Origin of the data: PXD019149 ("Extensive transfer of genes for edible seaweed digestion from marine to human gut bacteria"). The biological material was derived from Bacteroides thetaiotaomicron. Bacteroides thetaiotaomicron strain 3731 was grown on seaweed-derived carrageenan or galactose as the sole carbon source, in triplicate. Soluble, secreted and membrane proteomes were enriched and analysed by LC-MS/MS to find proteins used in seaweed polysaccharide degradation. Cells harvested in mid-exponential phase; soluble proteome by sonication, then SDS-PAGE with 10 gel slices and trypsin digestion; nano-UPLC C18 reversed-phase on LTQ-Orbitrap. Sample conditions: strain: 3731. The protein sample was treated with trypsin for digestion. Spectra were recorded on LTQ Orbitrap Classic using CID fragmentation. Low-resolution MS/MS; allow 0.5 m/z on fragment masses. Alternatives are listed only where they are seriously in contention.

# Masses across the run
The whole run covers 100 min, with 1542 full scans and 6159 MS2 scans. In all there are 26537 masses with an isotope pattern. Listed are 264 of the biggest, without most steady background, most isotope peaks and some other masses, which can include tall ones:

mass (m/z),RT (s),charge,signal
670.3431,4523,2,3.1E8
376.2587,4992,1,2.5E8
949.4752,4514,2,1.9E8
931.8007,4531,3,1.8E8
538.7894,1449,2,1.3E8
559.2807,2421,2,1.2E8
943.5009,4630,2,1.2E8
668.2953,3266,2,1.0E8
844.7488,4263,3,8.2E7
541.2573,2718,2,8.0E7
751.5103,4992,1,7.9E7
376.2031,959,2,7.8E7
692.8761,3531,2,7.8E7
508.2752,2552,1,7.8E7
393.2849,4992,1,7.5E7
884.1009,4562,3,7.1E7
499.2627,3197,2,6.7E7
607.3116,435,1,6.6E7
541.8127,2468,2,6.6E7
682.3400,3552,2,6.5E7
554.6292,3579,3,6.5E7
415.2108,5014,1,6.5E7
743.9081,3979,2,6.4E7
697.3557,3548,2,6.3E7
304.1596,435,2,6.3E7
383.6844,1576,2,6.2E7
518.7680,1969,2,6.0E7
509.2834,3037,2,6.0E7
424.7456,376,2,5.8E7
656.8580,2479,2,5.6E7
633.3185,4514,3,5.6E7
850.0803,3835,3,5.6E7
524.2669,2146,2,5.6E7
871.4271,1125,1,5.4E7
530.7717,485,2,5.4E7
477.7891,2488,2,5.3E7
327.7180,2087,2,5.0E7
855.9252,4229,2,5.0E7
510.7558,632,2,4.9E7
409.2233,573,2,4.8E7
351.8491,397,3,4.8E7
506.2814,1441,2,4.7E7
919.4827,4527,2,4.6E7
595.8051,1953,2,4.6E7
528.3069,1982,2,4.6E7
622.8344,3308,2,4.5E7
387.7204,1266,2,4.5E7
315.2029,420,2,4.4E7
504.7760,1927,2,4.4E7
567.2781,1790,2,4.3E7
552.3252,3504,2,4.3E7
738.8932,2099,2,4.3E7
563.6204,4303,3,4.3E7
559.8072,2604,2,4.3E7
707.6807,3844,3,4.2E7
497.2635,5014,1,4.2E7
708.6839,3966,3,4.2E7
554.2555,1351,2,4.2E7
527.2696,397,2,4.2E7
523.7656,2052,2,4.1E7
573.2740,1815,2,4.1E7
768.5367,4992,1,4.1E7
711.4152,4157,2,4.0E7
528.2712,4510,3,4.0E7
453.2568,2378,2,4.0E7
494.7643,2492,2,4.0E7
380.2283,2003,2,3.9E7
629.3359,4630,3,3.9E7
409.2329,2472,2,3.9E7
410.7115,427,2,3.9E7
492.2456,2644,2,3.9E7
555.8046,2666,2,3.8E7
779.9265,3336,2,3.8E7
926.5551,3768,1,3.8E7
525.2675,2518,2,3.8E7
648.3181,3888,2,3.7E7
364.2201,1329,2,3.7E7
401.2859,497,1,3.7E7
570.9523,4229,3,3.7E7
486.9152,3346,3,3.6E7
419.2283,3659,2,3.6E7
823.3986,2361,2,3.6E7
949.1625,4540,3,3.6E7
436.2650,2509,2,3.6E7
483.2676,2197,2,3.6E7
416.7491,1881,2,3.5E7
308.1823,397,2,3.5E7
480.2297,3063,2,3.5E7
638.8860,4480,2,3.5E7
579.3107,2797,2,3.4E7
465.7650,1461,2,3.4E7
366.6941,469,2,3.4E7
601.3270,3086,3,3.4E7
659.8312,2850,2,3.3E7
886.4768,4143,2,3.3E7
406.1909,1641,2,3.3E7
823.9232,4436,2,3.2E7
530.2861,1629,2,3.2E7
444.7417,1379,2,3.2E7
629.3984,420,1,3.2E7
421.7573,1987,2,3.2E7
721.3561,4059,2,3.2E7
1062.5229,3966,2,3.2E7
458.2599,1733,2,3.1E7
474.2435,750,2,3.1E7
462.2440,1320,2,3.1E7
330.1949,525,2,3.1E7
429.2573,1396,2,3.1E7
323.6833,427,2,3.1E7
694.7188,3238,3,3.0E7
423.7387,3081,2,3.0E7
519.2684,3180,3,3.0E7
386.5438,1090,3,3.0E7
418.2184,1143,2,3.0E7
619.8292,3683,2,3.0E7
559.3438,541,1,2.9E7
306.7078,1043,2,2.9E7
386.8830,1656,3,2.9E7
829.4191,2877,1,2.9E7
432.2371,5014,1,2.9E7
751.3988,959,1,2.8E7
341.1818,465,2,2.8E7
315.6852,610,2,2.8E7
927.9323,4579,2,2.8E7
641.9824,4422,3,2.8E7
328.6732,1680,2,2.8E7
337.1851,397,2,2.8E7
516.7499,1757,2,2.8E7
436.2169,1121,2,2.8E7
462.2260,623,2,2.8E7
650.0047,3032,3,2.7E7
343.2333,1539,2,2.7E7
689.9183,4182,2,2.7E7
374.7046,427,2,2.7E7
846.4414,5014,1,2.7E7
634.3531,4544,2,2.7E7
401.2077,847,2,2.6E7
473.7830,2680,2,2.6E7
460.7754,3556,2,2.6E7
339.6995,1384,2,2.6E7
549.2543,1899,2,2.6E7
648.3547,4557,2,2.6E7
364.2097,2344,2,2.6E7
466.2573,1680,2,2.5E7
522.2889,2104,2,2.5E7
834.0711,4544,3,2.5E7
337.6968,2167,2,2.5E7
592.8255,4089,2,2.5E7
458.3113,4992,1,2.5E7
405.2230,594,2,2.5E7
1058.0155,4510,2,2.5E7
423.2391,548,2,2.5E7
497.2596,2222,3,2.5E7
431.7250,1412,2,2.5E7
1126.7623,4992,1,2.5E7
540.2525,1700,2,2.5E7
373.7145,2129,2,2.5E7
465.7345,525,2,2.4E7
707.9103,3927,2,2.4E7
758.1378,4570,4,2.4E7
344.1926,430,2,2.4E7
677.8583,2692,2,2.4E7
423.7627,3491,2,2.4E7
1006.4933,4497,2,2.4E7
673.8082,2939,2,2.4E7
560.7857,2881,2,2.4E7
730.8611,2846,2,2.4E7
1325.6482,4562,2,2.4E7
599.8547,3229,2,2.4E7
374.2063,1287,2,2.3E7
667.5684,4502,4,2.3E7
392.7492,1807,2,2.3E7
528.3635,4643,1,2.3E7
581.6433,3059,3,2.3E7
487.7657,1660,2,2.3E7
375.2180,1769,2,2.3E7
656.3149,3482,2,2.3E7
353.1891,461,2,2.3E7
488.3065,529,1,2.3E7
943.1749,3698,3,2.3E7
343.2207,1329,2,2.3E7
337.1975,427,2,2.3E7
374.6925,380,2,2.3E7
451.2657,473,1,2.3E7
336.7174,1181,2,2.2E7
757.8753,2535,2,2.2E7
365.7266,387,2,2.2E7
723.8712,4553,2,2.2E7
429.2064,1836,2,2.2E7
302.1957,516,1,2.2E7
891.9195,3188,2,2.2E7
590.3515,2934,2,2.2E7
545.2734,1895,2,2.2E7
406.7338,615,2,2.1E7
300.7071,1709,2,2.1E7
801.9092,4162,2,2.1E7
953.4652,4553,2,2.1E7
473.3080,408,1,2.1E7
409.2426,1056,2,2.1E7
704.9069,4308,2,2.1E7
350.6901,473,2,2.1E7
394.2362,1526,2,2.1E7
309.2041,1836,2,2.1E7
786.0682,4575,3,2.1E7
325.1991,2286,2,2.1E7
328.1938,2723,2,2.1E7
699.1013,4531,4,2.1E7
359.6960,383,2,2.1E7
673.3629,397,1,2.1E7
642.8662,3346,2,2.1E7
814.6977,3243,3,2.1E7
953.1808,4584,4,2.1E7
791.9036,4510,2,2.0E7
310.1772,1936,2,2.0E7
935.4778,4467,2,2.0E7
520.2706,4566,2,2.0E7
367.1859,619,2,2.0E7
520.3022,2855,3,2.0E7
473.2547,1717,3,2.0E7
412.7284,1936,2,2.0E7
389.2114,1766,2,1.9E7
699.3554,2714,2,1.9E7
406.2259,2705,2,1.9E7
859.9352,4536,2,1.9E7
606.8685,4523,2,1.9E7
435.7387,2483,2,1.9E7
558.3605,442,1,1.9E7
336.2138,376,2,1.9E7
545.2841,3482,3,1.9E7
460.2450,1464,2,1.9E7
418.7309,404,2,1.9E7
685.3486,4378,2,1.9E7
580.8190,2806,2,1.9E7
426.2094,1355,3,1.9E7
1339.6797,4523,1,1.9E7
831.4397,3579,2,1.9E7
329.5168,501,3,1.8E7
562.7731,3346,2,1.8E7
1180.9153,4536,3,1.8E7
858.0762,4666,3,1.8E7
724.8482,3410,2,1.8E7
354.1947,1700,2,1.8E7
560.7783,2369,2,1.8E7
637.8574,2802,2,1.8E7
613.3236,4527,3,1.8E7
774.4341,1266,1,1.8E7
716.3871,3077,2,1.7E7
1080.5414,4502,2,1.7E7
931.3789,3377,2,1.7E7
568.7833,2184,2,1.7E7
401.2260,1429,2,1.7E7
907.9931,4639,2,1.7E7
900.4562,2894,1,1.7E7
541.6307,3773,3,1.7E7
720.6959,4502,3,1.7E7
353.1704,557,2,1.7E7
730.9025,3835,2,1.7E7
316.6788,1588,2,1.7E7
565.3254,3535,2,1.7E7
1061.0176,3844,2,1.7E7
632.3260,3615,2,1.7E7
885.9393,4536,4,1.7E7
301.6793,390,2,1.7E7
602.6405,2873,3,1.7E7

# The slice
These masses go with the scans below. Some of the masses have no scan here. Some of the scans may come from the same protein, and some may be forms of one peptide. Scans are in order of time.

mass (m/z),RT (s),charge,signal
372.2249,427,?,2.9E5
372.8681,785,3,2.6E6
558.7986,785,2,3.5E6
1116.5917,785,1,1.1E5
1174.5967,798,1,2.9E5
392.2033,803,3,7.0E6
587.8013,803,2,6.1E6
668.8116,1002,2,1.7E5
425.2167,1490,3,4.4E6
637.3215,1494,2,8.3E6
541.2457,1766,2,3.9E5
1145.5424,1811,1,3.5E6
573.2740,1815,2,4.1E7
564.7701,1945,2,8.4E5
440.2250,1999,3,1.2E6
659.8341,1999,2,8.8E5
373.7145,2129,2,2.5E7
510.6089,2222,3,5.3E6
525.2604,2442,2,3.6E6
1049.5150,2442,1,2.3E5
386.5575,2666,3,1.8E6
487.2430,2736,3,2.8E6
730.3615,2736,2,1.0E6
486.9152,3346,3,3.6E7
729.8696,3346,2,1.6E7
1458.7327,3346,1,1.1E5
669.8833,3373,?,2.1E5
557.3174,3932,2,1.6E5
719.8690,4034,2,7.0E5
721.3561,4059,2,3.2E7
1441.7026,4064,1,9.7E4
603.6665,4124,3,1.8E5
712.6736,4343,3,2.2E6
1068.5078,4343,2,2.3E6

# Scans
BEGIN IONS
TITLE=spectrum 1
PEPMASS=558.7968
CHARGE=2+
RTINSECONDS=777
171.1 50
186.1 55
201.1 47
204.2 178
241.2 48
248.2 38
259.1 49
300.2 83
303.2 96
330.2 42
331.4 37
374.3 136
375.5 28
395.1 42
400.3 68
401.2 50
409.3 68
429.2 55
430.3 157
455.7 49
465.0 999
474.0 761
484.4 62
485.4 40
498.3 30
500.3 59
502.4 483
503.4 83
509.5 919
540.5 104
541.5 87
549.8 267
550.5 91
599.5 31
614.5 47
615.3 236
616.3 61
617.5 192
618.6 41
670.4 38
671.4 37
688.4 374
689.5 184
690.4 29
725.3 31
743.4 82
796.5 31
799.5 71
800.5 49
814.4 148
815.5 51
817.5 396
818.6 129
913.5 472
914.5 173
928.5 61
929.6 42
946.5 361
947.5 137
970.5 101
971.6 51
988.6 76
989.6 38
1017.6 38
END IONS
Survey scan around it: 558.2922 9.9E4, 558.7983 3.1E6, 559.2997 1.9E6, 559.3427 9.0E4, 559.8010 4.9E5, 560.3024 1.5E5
Possible sequences:
- VAEEADKAVGK, probability 99%
Source protein: YtxH domain-containing protein (ERS852557_03878, A0A174VXA7)
Fragment matches: b2 171.1, y2-H2O 186.1, y2 204.2, b3 300.2, y3 303.2, y4 374.3, y8 2+ 409.3, b4 429.2, y9-H2O 2+ 465.0, y9 2+ 474.0, y5-H2O 484.4, b5 500.3, y5 502.4, y5 isotope 503.4, y10 2+ 509.5, p-H2O 2+ 549.8, b6 615.3, b6 isotope 616.3, y6 617.5, y6 isotope 618.6, y7-H2O 670.4, y7 688.4, y7 isotope 689.5, b7-H2O 725.3, b7 743.4, b8-H2O 796.5, y8-H2O 799.5, b8 814.4, b8 isotope 815.5, y8 817.5, y8 isotope 818.6, b9 913.5, b9 isotope 914.5, y9-H2O 928.5, y9-H2O isotope 929.6, y9 946.5, y9 isotope 947.5, b10 970.5, b10 isotope 971.6, y10 1017.6

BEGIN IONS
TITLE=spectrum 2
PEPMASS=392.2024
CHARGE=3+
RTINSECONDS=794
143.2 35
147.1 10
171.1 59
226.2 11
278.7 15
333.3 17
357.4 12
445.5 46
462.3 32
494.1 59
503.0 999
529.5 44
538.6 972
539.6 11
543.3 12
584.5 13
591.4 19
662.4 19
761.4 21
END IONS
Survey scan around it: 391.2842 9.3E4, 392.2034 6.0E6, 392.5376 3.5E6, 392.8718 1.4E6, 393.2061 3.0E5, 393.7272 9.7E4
Possible sequences:
- VADKVAEEADK, probability 99%
Source protein: YtxH domain-containing protein (ERS852557_03878, A0A174VXA7)
Fragment matches: a2 143.2, b2 171.1, y3 333.3, y8 2+ 445.5, y4 462.3, y9-H2O 2+ 494.1, y9 2+ 503.0, y10-H2O 2+ 529.5, y10 2+ 538.6, b6 584.5, y5 591.4, y6 662.4, y7 761.4

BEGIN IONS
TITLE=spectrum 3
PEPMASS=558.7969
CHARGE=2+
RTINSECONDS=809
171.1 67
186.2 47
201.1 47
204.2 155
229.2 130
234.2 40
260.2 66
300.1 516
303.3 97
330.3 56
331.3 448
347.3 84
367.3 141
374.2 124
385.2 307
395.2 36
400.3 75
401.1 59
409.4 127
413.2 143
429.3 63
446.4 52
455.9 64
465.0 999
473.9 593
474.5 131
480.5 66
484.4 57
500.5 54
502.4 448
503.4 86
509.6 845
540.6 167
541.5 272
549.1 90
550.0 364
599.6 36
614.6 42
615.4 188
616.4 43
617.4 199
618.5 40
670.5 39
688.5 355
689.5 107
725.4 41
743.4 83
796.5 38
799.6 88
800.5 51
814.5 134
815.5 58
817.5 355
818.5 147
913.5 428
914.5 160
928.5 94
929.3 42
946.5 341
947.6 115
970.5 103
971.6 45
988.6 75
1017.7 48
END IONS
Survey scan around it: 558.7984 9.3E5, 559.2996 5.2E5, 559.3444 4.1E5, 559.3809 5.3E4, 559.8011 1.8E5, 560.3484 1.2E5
Same precursor as scan 1. Shared peaks include that scan's y6, y7, y8, y8 2+, y9, y9 2+, y10 and y10 2+.
Possible sequences:
- VAEEADKAVGK, probability 99%
Source protein: YtxH domain-containing protein (ERS852557_03878, A0A174VXA7)
Fragment matches: b2 171.1, y2-H2O 186.2, y2 204.2, b3 300.1, y3 303.3, y4 374.2, y8-H2O 2+ 400.3, y8 2+ 409.4, b4 429.3, y9 2+ 473.9, y5-H2O 484.4, y5 502.4, y5 isotope 503.4, y10 2+ 509.6, p-H2O 2+ 550.0, b6 615.4, b6 isotope 616.4, y6 617.4, y6 isotope 618.5, y7-H2O 670.5, y7 688.5, y7 isotope 689.5, b7-H2O 725.4, b7 743.4, b8-H2O 796.5, b8 814.5, b8 isotope 815.5, y8 817.5, y8 isotope 818.5, b9 913.5, b9 isotope 914.5, y9-H2O 928.5, y9-H2O isotope 929.3, y9 946.5, y9 isotope 947.6, b10 970.5, b10 isotope 971.6, y10 1017.7

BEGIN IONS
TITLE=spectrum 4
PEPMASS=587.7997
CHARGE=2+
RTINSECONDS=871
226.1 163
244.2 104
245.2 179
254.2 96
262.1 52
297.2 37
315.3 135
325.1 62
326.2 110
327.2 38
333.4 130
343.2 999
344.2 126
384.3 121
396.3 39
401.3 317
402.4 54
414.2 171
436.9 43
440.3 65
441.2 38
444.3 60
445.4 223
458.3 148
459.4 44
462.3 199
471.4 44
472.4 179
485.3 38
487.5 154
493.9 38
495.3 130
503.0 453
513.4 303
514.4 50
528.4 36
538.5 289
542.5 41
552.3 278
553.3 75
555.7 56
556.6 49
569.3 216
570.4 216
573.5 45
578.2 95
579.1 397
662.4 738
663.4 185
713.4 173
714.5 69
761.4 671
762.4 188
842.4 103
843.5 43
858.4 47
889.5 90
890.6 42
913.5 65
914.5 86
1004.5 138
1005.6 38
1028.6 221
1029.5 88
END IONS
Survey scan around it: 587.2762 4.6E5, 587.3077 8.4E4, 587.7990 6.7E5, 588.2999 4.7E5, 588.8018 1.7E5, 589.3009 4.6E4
Same neutral mass as scan 2, in a different charge state. Recurring here: that scan's y3, y4, y6, y7, y8 2+, y9 2+ and y10 2+.
Possible sequences:
- VADKVAEEADK, probability 99%
Source protein: YtxH domain-containing protein (ERS852557_03878, A0A174VXA7)
Fragment matches: y2-H2O 244.2, y2-NH3 245.2, y2 262.1, y3-H2O 315.3, y3 333.4, b4-H2O 396.3, b4 414.2, y4-H2O 444.3, y8 2+ 445.4, y4 462.3, b5-H2O 495.3, y9 2+ 503.0, b5 513.4, b5 isotope 514.4, y10 2+ 538.5, p-H2O 2+ 579.1, y6 662.4, y6 isotope 663.4, b7 713.4, b7 isotope 714.5, y7 761.4, y7 isotope 762.4, b8 842.4, b8 isotope 843.5, y8 889.5, y8 isotope 890.6, b9 913.5, y9 1004.5, y9 isotope 1005.6, b10 1028.6, b10 isotope 1029.5

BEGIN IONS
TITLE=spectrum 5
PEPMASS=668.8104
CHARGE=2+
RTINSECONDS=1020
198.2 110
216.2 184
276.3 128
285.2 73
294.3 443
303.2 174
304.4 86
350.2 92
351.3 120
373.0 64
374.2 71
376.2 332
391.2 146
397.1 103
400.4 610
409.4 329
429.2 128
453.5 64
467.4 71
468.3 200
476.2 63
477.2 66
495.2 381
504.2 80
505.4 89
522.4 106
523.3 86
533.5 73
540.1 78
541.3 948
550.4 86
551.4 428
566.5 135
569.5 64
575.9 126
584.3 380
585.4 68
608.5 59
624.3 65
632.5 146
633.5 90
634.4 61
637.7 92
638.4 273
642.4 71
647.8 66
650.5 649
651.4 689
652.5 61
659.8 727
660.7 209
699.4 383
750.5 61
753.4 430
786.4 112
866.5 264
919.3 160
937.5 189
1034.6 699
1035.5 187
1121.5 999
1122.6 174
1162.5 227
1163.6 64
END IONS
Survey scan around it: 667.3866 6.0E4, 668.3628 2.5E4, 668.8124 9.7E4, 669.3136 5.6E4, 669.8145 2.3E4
Possible sequences: no reliable match

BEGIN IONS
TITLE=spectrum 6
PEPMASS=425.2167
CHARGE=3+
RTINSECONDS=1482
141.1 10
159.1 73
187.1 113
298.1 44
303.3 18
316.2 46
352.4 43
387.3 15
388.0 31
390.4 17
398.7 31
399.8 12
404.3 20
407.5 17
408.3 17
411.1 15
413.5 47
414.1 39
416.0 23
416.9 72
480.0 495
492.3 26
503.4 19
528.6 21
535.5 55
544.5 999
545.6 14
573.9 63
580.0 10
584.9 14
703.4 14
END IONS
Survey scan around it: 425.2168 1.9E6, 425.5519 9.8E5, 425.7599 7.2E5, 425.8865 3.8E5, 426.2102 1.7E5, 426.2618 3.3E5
Possible sequences:
- DAEIAAAEAERK, probability 99%
Source protein: YtxH domain-containing protein (ERS852557_03878, A0A174VXA7)
Fragment matches: a2 159.1, b2 187.1, b3-H2O 298.1, b3 316.2, y6 2+ 352.4, y7 2+ 388.0, y9 2+ 480.0, y10-H2O 2+ 535.5, y10 2+ 544.5, y6 703.4

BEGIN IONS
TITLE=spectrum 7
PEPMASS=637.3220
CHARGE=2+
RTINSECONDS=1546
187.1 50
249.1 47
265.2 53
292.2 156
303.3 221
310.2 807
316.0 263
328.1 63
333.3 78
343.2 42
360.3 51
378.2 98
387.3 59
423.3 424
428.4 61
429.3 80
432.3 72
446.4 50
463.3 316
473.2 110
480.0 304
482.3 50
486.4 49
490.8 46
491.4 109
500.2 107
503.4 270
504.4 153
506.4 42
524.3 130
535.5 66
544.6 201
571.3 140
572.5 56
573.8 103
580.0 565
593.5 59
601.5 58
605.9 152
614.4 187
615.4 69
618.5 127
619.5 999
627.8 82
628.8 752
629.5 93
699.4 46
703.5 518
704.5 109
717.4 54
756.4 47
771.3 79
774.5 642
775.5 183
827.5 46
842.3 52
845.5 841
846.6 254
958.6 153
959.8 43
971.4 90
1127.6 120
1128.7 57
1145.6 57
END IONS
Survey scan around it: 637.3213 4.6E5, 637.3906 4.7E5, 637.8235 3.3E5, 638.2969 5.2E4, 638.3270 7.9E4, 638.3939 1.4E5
Same neutral mass as scan 6, at another charge. The peaks in common include scan 6's b2, y6, y9 2+ and y10 2+.
Possible sequences:
- DAEIAAAEAERK, probability 99%
Source protein: YtxH domain-containing protein (ERS852557_03878, A0A174VXA7)
Fragment matches: b2 187.1, y2 303.3, y8 2+ 423.3, b4 429.3, y3 432.3, y9 2+ 480.0, b5-H2O 482.3, y4-NH3 486.4, b5 500.2, y4 503.4, y10 2+ 544.6, b6 571.3, y11 2+ 580.0, y5-H2O or a7 614.4, p-H2O 2+ 628.8, y6 703.5, y6 isotope 704.5, y7-H2O 756.4, b8 771.3, y7 774.5, y7 isotope 775.5, y8-H2O 827.5, b9 842.3, y8 845.5, y8 isotope 846.6, y9 958.6, y9 isotope 959.8, b10 971.4, b11 1127.6, b11 isotope 1128.7

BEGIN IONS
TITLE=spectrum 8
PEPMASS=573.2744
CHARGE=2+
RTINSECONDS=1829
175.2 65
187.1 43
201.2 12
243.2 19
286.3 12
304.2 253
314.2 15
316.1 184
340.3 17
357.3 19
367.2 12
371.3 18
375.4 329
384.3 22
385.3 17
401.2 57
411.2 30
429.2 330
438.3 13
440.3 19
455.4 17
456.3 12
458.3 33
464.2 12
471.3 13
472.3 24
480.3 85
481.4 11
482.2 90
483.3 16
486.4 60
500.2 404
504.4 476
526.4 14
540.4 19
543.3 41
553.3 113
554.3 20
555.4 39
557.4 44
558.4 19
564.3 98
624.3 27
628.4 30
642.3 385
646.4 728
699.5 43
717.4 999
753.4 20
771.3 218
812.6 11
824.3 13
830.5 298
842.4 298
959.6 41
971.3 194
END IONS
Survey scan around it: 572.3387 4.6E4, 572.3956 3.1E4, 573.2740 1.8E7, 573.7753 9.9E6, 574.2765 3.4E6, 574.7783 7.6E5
Relative to scan 6, this peptide measures about 128.09 Da lighter. The peaks in common include that scan's b2 and b3. Shifted by that mass, divided by the ion's charge: that scan's y10 2+ to 480.3 (y9 2+ here).
Possible sequences:
- DAEIAAAEAER, probability 99%
Source protein: YtxH domain-containing protein (ERS852557_03878, A0A174VXA7)
Fragment matches: y1 175.2, b2 187.1, y2 304.2, b3 316.1, y3 375.4, a4 401.2, b4-H2O 411.2, b4 429.2, a5 472.3, y9 2+ 480.3, b5-H2O 482.2, b5-H2O isotope 483.3, y4-H2O 486.4, b5 500.2, y4 504.4, a6 543.3, b6-H2O 553.3, b6-H2O isotope 554.3, y5-H2O 557.4, p-H2O 2+ 564.3, b7-H2O 624.3, y6-H2O 628.4, b7 642.3, y6 646.4, y7-H2O 699.5, y7 717.4, b8-H2O 753.4, b8 771.3, y8 830.5, b9 842.4, y9 959.6, b10 971.3

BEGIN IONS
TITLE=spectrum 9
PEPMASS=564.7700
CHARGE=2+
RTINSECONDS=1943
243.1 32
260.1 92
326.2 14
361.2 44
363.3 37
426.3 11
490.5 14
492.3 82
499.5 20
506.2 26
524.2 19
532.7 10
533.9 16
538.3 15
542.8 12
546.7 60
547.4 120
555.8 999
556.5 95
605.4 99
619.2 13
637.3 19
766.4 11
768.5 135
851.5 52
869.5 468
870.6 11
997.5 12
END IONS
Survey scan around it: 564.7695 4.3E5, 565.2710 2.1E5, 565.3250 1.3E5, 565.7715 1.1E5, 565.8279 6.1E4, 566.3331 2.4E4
Possible sequences:
- MQTYIETSR, probability 99%
Source protein: Acetyltransferase (ERS852511_00598, A0A174J3Z2)
Fragment matches: b2-NH3 243.1, b2 260.1, b3 361.2, y3 363.3, y4 492.3, y8 2+ 499.5, b4-H2O 506.2, p-H2O 2+ 555.8, y5 605.4, b6 766.4, y6 768.5, y7-H2O 851.5, y7 869.5, y7 isotope 870.6

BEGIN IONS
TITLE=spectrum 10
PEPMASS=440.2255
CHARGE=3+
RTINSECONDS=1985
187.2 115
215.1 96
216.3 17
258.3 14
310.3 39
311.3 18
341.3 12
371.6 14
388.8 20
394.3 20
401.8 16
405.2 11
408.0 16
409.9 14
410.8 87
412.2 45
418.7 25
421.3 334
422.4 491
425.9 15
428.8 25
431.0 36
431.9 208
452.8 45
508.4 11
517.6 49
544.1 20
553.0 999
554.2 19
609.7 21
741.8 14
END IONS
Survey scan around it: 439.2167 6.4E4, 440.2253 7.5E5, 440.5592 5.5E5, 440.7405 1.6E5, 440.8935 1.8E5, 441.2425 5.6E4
Possible sequences:
- TLAEYSEGHIAK, probability 90%
Source protein: Rhodanese-like domain-containing protein (KHY35_11860, A0A1H7W125)
Fragment matches: a2 187.2, b2 215.1, y8 2+ 452.8, y9 2+ 517.6, y10 2+ 553.0, y11 2+ 609.7

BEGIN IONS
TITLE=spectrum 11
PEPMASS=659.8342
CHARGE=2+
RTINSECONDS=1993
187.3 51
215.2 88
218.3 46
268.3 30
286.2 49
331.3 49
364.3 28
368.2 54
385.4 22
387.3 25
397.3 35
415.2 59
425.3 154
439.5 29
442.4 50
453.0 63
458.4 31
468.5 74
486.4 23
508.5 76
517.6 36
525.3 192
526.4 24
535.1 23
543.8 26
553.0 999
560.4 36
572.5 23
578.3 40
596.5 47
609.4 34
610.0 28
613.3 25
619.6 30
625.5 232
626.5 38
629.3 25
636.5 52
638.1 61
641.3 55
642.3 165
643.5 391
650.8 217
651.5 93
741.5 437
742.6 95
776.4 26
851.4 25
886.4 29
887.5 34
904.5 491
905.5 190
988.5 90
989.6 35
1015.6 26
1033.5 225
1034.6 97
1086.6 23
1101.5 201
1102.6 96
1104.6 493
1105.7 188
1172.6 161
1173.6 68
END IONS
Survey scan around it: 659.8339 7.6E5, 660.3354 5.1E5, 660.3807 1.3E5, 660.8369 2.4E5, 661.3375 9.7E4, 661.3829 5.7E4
The same neutral mass as scan 10, at another charge and at about the same time. Shared peaks include that scan's b2, y10 2+ and y11 2+.
Possible sequences:
- TLAEYSEGHIAK, probability 99%
Source protein: Rhodanese-like domain-containing protein (KHY35_11860, A0A1H7W125)
Fragment matches: a2 187.3, b2 215.2, y2 218.3, b3-H2O 268.3, b3 286.2, y3 331.3, a4 387.3, b4-H2O 397.3, b4 415.2, y4 468.5, y5 525.3, y5 isotope 526.4, y10 2+ 553.0, b5-H2O 560.4, b5 578.3, y11 2+ 609.4, p-H2O 2+ 650.8, y7 741.5, y7 isotope 742.6, b7-H2O 776.4, b8 851.4, y8-H2O 886.4, y8-NH3 887.5, y8 904.5, y8 isotope 905.5, b9 988.5, b9 isotope 989.6, y9-H2O 1015.6, y9 1033.5, y9 isotope 1034.6, y10-H2O 1086.6, b10 1101.5, b10 isotope 1102.6, y10 1104.6, y10 isotope 1105.7, b11 1172.6, b11 isotope 1173.6

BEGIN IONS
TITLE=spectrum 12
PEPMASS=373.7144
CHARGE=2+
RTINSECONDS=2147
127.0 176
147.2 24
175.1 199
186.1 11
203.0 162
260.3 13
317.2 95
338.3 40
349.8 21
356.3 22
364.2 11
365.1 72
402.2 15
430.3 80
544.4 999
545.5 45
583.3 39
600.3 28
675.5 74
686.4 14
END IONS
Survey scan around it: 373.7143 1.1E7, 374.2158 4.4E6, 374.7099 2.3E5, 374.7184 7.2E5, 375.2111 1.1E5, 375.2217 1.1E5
Possible sequences:
- AMNIGLK, probability 50%
- AMNLGLK, probability 50%
I/L variants: identical fragment masses.
Source protein: YtxH domain-containing protein (ERS852557_03878, A0A174VXA7)
Fragment matches, taking the likeliest candidate: y1 147.2, a2 175.1, b2 203.0, y2 260.3, b3 or y3 317.2, y6 2+ 338.3, y5 544.4, y5 isotope 545.5, b6-NH3 583.3, b6 600.3, y6 675.5

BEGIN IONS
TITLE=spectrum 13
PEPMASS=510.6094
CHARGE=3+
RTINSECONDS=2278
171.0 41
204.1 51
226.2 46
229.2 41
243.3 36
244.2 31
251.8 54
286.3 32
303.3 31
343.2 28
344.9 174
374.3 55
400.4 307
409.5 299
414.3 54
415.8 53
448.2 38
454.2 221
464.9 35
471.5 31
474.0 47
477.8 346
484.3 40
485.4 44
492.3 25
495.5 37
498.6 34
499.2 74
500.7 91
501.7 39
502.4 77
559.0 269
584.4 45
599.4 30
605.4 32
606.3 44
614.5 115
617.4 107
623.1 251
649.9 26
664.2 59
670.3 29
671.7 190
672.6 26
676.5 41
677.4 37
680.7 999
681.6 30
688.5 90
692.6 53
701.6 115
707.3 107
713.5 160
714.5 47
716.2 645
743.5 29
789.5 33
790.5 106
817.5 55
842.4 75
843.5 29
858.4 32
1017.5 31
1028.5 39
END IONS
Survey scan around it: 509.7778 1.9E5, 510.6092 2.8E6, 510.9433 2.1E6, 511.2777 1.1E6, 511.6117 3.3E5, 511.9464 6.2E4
Against scan 2, the neutral mass is about 355.22 Da heavier. Recurring here: scan 2's b6. Shifted by that mass, divided by the ion's charge: scan 2's y3 to 688.5 (y7 here), y4 to 817.5 (y8 here), y6 to 1017.5 (y10 here), y8 2+ to 623.1 (y12 2+ here), y9 2+ to 680.7 (y13 2+ here).
Possible sequences:
- VADKVAEEADKAVGK, probability 99%
Source protein: YtxH domain-containing protein (ERS852557_03878, A0A174VXA7)
Fragment matches: y2 204.1, y5 2+ 251.8, y3 303.3, y7 2+ 344.9, y4 374.3, y8-H2O 2+ 400.4, y8 2+ 409.5, b4 414.3, y13 3+ 454.2, y14 3+ 477.8, y5 502.4, y11 2+ 559.0, b6 584.4, y6-H2O 599.4, b12 2+ 614.5, y6 617.4, y12 2+ 623.1, y13-H2O 2+ 671.7, y13 2+ 680.7, y7 688.5, b7 713.5, b7 isotope 714.5, y14 2+ 716.2, y8 817.5, b8 842.4, b8 isotope 843.5, y10 1017.5, b10 1028.5

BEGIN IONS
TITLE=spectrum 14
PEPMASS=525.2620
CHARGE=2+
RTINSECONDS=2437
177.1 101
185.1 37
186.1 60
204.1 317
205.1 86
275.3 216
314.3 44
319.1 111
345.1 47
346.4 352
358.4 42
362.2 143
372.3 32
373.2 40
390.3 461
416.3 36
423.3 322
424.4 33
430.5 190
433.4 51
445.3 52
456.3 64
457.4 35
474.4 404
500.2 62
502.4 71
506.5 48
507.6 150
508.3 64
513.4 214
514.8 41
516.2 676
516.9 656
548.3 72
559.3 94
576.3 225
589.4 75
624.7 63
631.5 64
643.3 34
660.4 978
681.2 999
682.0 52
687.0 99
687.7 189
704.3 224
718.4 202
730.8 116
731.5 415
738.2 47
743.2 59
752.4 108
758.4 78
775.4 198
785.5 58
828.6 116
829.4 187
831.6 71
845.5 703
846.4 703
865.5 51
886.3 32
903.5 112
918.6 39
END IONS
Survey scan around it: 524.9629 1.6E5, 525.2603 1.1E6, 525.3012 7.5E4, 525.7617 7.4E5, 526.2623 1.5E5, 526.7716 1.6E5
Possible sequences:
- GFNAWQAAGK, probability 99%
Source protein: Rhodanese-like domain-containing protein (KHY35_11860, A0A1H7W125)
Fragment matches: a2 177.1, y2-H2O 186.1, y2 204.1, y3 275.3, b3 319.1, y4 346.4, a4 362.2, b4-H2O 372.3, b4-NH3 373.2, b4 390.3, y8 2+ 423.3, y5-H2O 456.3, y5 474.4, p-H2O 2+ 516.2, a5 548.3, b5-NH3 559.3, b5 576.3, y6-NH3 643.3, y6 660.4, b6 704.3, y7 731.5, b7-NH3 758.4, b7 775.4, b8-NH3 829.4, y8 845.5, b8 846.4, b9 903.5

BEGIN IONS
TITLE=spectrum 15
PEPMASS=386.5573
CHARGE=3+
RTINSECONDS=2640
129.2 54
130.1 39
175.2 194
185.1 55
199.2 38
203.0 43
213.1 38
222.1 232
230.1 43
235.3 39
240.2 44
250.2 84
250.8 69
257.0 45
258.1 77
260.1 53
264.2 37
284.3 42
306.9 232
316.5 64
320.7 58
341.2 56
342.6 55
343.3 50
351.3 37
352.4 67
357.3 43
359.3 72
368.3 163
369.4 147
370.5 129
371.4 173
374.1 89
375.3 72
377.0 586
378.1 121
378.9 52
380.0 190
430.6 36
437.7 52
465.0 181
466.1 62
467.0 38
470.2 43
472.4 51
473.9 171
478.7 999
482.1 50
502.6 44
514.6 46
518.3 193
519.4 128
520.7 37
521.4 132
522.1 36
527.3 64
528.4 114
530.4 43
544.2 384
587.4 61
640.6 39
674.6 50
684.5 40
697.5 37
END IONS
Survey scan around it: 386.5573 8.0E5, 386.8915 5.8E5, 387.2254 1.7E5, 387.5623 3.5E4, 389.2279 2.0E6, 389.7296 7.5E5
Possible sequences: no reliable match

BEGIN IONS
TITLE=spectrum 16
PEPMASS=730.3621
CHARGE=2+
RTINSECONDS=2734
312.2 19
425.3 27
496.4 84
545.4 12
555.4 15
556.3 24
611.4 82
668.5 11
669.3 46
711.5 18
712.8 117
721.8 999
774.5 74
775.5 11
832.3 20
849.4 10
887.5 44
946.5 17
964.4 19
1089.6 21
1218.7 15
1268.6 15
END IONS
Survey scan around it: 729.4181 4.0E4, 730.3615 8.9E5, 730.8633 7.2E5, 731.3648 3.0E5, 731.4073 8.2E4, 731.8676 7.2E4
Possible sequences:
- QLESDIYN(+0.98)AIHR, probability 99%
Source protein: YtxH domain-containing protein (ERS852557_03878, A0A174VXA7)
Fragment matches: y2 312.2, y3 425.3, y4 496.4, b5-NH3 556.3, y5 611.4, b6-NH3 669.3, p-H2O 2+ 721.8, y6 774.5, y6 isotope 775.5, y7 887.5, b8-H2O 946.5, y9 1089.6, b11-NH3 1268.6

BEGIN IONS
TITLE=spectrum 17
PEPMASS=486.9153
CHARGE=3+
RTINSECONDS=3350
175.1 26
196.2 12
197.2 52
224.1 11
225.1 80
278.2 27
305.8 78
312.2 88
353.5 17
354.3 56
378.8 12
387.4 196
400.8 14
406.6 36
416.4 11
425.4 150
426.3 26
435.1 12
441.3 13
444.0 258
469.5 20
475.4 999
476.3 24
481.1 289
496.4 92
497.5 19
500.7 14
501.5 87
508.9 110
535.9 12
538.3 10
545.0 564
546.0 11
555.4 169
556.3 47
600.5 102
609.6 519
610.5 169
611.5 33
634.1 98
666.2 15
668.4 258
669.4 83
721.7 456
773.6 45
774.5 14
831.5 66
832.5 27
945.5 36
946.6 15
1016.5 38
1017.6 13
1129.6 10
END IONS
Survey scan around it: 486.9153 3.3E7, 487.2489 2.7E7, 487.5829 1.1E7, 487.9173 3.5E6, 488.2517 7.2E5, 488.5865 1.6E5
Compared with scan 16, this peptide measures about 0.99 Da lighter. Shared peaks include scan 16's y2, y3 and y4.
Possible sequences:
- QLESDIYNAIHR, probability 99%
Source protein: YtxH domain-containing protein (ERS852557_03878, A0A174VXA7)
Fragment matches: y1 175.1, y5 2+ 305.8, y2 312.2, b3-NH3 354.3, y6 2+ 387.4, y10 3+ 406.6, y3 425.4, y3 isotope 426.3, y7 2+ 444.0, p-H2O 3+ 481.1, y4 496.4, y4 isotope 497.5, y8 2+ 501.5, b9-H2O 2+ 508.9, y9 2+ 545.0, b5-H2O 555.4, y10-H2O 2+ 600.5, y10 2+ 609.6, b11-H2O 2+ 634.1, b6-H2O 668.4, b6-H2O isotope 669.4, y6 773.6, y6 isotope 774.5, b7-H2O 831.5, b8-H2O 945.5, b9-H2O 1016.5

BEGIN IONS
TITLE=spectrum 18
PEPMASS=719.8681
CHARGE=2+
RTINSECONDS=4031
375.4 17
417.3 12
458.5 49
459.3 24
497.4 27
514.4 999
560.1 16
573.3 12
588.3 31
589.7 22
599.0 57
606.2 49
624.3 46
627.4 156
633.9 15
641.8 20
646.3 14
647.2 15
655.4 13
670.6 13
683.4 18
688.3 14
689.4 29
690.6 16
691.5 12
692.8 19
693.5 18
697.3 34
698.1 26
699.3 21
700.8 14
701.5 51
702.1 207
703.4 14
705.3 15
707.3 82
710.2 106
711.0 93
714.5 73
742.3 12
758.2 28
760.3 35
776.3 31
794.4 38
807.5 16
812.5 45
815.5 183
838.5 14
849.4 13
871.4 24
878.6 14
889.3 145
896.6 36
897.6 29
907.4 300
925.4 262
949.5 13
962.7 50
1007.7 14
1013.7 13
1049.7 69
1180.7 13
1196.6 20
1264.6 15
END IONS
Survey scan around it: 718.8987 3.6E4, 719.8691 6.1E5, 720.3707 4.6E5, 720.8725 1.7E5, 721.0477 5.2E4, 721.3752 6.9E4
Possible sequences:
- ELFSFTSLPNQR, probability 99%
Source protein: Acetyltransferase (ERS852511_00598, A0A174J3Z2)
Fragment matches: y4-NH3 497.4, y4 514.4, y10 2+ 599.0, b5-H2O 606.2, b5 624.3, y5 627.4, b6-H2O 707.3, y6 714.5, b7-H2O 794.4, b7 812.5, y7 815.5, b8-H2O 907.4, b8 925.4, y8 962.7, y9 1049.7, y10 1196.6

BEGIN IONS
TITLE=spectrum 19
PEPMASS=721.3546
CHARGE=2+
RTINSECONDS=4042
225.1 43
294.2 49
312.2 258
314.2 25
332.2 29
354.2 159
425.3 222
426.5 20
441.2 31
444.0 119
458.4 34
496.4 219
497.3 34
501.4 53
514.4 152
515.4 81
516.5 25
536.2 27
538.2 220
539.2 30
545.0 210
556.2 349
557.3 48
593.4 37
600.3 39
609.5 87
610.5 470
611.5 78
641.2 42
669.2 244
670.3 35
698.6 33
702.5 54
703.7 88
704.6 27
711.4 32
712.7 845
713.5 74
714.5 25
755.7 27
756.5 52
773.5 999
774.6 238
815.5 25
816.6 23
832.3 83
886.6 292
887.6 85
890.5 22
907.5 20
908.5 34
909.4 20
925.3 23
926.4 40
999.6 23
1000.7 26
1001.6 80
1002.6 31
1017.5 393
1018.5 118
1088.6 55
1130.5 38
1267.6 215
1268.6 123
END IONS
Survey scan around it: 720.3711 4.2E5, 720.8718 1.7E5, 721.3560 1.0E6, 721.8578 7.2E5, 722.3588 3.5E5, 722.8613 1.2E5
Compared with scan 17, this peptide measures about 17.03 Da lighter. The peaks in common include scan 17's y2, y3, y4, y6, y7 2+, y8 2+, y9 2+ and y10 2+.
Possible sequences:
- (-17.03)-QLESDIYNAIHR, probability 99%
Source protein: YtxH domain-containing protein (ERS852557_03878, A0A174VXA7)
Fragment matches: b2 225.1, y2-H2O 294.2, y2 312.2, b3 354.2, y3 425.3, y3 isotope 426.5, b4 441.2, y7 2+ 444.0, y4 496.4, y4 isotope 497.3, y8 2+ 501.4, b5-H2O 538.2, y9 2+ 545.0, b5 556.2, b5 isotope 557.3, y5-NH3 593.4, y10 2+ 609.5, y5 610.5, y5 isotope 611.5, b6 669.2, b6 isotope 670.3, p-H2O 2+ 712.7, y6-NH3 756.5, y6 773.5, y6 isotope 774.6, b7-NH3 815.5, b7 832.3, y7 886.6, y7 isotope 887.6, b9-H2O 999.6, y8 1001.6, y8 isotope 1002.6, b9 1017.5, b9 isotope 1018.5, y9 1088.6, b10 1130.5, b11 1267.6, b11 isotope 1268.6

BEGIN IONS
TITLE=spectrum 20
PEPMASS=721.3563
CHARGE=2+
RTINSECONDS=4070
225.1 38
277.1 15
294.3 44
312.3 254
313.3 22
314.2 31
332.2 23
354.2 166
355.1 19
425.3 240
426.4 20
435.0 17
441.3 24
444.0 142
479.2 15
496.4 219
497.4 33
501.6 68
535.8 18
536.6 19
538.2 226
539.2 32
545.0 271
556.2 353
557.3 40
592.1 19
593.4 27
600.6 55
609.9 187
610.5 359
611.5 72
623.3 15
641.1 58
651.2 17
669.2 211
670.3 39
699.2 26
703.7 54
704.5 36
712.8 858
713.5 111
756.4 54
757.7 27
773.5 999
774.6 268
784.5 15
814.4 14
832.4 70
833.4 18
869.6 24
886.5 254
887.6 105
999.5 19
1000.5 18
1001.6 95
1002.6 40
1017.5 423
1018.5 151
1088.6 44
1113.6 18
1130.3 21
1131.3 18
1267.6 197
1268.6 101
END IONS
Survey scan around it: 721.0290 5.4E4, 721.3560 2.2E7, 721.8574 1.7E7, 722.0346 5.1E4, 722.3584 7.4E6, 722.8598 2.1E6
The same precursor as scan 19 and at about the same time. Recurring here: that scan's y5, y6, y7, y7 2+, y8, y8 2+, y9 and y9 2+.
Possible sequences:
- (-17.03)-QLESDIYNAIHR, probability 99%
Source protein: YtxH domain-containing protein (ERS852557_03878, A0A174VXA7)
Fragment matches: b2 225.1, y2-H2O 294.3, y2 312.3, b3 354.2, b3 isotope 355.1, y3 425.3, y3 isotope 426.4, b4 441.3, y7 2+ 444.0, y4 496.4, y4 isotope 497.4, y8 2+ 501.6, b5-H2O 538.2, y9 2+ 545.0, b5 556.2, b5 isotope 557.3, y5-NH3 593.4, y5 610.5, y5 isotope 611.5, b6 669.2, b6 isotope 670.3, p-H2O 2+ 712.8, y6-NH3 756.4, y6 773.5, y6 isotope 774.6, b7 832.4, b7 isotope 833.4, y7-NH3 869.6, y7 886.5, y7 isotope 887.6, y8 1001.6, y8 isotope 1002.6, b9 1017.5, b9 isotope 1018.5, y9 1088.6, b11 1267.6, b11 isotope 1268.6

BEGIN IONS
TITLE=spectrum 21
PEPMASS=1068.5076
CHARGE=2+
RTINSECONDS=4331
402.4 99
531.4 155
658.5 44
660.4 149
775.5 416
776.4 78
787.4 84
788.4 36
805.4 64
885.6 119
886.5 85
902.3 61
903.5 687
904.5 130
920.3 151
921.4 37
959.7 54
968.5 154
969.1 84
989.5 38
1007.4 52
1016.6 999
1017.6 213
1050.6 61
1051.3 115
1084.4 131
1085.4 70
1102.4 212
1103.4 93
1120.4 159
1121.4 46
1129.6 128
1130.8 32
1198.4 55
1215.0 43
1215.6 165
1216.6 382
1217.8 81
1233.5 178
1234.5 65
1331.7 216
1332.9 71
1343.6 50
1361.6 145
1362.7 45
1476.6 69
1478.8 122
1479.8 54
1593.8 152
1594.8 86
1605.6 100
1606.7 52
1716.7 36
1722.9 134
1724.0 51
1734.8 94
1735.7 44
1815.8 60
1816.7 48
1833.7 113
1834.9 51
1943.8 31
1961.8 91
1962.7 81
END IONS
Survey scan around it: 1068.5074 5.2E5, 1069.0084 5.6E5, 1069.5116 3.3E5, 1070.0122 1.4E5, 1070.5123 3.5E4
Possible sequences:
- TVNVEDFDSIIQDEEVQR, probability 99%
Source protein: Rhodanese-like domain-containing protein (KHY35_11860, A0A1H7W125)
Fragment matches: y3 402.4, y4 531.4, b6 658.5, y5 660.4, y6 775.5, y6 isotope 776.4, b7-H2O 787.4, b7 805.4, y7-H2O 885.6, y7-H2O isotope 886.5, y7 903.5, y7 isotope 904.5, b8 920.3, b8 isotope 921.4, y16-H2O 2+ 959.7, y16 2+ 968.5, b9-H2O 989.5, b9 1007.4, y8 1016.6, y8 isotope 1017.6, b10-H2O 1102.4, b10-H2O isotope 1103.4, b10 1120.4, b10 isotope 1121.4, y9 1129.6, y9 isotope 1130.8, b11-H2O 1215.6, y10 1216.6, y10 isotope 1217.8, b11 1233.5, b11 isotope 1234.5, y11 1331.7, y11 isotope 1332.9, b12-H2O 1343.6, b12 1361.6, b12 isotope 1362.7, b13 1476.6, y12 1478.8, y12 isotope 1479.8, y13 1593.8, y13 isotope 1594.8, b14 1605.6, b14 isotope 1606.7, b15-H2O 1716.7, y14 1722.9, y14 isotope 1724.0, b15 1734.8, b15 isotope 1735.7, b16-H2O 1815.8, b16 1833.7, b16 isotope 1834.9, b17-H2O 1943.8, b17 1961.8, b17 isotope 1962.7

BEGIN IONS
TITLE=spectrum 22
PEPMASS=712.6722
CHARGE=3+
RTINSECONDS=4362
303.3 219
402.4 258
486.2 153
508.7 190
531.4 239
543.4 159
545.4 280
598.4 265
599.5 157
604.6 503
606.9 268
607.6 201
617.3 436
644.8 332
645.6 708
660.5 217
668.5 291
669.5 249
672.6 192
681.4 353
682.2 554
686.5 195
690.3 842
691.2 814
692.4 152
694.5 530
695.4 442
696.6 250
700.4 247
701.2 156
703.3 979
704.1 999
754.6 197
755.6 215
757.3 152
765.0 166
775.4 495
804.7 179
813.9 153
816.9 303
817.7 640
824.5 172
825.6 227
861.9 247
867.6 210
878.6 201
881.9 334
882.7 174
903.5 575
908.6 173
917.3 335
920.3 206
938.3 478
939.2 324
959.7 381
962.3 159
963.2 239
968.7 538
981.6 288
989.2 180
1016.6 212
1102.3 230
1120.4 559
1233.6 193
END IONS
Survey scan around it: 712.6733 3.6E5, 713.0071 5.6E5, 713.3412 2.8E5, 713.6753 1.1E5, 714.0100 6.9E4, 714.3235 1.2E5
Same neutral mass as scan 21, at another charge. Shared peaks include that scan's b11, y3, y4, y5, y6, y7, y8 and y16 2+.
Possible sequences:
- TVNVEDFDSIIQDEEVQR, probability 99%
Source protein: Rhodanese-like domain-containing protein (KHY35_11860, A0A1H7W125)
Fragment matches: y2 303.3, y3 402.4, y4 531.4, b5 543.4, b11 2+ 617.3, y5 660.5, b12 2+ 681.4, y6-H2O 757.3, y6 775.4, y14 2+ 861.9, y7 903.5, b16-H2O 2+ 908.6, b16 2+ 917.3, b8 920.3, y16 2+ 968.7, b17 2+ 981.6, y8 1016.6, b10 1120.4, b11 1233.6

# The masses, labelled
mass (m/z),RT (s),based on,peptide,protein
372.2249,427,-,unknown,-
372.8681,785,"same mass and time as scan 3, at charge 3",VAEEADKAVGK,YtxH domain-containing protein (A0A174VXA7)
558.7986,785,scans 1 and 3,VAEEADKAVGK,YtxH domain-containing protein (A0A174VXA7)
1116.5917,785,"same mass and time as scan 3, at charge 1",VAEEADKAVGK,YtxH domain-containing protein (A0A174VXA7)
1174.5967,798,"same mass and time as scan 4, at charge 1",VADKVAEEADK,YtxH domain-containing protein (A0A174VXA7)
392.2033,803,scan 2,VADKVAEEADK,YtxH domain-containing protein (A0A174VXA7)
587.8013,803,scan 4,VADKVAEEADK,YtxH domain-containing protein (A0A174VXA7)
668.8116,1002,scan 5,unknown,-
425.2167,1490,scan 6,DAEIAAAEAERK,YtxH domain-containing protein (A0A174VXA7)
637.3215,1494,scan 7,DAEIAAAEAERK,YtxH domain-containing protein (A0A174VXA7)
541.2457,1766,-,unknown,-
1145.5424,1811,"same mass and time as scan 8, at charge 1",DAEIAAAEAER,YtxH domain-containing protein (A0A174VXA7)
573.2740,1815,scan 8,DAEIAAAEAER,YtxH domain-containing protein (A0A174VXA7)
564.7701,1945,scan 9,MQTYIETSR,Acetyltransferase (A0A174J3Z2)
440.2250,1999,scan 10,TLAEYSEGHIAK,Rhodanese-like domain-containing protein (A0A1H7W125)
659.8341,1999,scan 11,TLAEYSEGHIAK,Rhodanese-like domain-containing protein (A0A1H7W125)
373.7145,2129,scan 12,AMNIGLK (I or L uncertain),YtxH domain-containing protein (A0A174VXA7)
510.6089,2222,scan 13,VADKVAEEADKAVGK,YtxH domain-containing protein (A0A174VXA7)
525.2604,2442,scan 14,GFNAWQAAGK,Rhodanese-like domain-containing protein (A0A1H7W125)
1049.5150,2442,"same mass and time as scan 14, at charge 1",GFNAWQAAGK,Rhodanese-like domain-containing protein (A0A1H7W125)
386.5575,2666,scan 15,unknown,-
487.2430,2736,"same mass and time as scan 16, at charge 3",QLESDIYN(+0.98)AIHR,YtxH domain-containing protein (A0A174VXA7)
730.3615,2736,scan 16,QLESDIYN(+0.98)AIHR,YtxH domain-containing protein (A0A174VXA7)
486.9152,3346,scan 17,QLESDIYNAIHR,YtxH domain-containing protein (A0A174VXA7)
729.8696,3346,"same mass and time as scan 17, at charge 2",QLESDIYNAIHR,YtxH domain-containing protein (A0A174VXA7)
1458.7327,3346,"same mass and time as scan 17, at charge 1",QLESDIYNAIHR,YtxH domain-containing protein (A0A174VXA7)
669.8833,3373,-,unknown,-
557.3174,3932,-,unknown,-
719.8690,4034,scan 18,ELFSFTSLPNQR,Acetyltransferase (A0A174J3Z2)
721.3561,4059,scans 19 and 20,(-17.03)-QLESDIYNAIHR,YtxH domain-containing protein (A0A174VXA7)
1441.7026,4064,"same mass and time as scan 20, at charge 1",(-17.03)-QLESDIYNAIHR,YtxH domain-containing protein (A0A174VXA7)
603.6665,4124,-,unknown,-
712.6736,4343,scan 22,TVNVEDFDSIIQDEEVQR,Rhodanese-like domain-containing protein (A0A1H7W125)
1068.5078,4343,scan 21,TVNVEDFDSIIQDEEVQR,Rhodanese-like domain-containing protein (A0A1H7W125)

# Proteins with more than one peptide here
- Scans 1, 2, 3, 4, 6, 7, 8, 12, 13, 16, 17, 19 and 20: 7 peptides of YtxH domain-containing protein (ERS852557_03878, A0A174VXA7). These scans cover residues 33-44, 48-66 and 74-88 of its 95 residues.
- Scans 9 and 18: 2 peptides of Acetyltransferase (ERS852511_00598, A0A174J3Z2). These scans cover residues 12-20 and 139-150 of its 192 residues.
- Scans 10, 11, 14, 21 and 22: 3 peptides of Rhodanese-like domain-containing protein (KHY35_11860, A0A1H7W125). These scans cover residues 29-46, 51-62 and 117-126 of its 130 residues.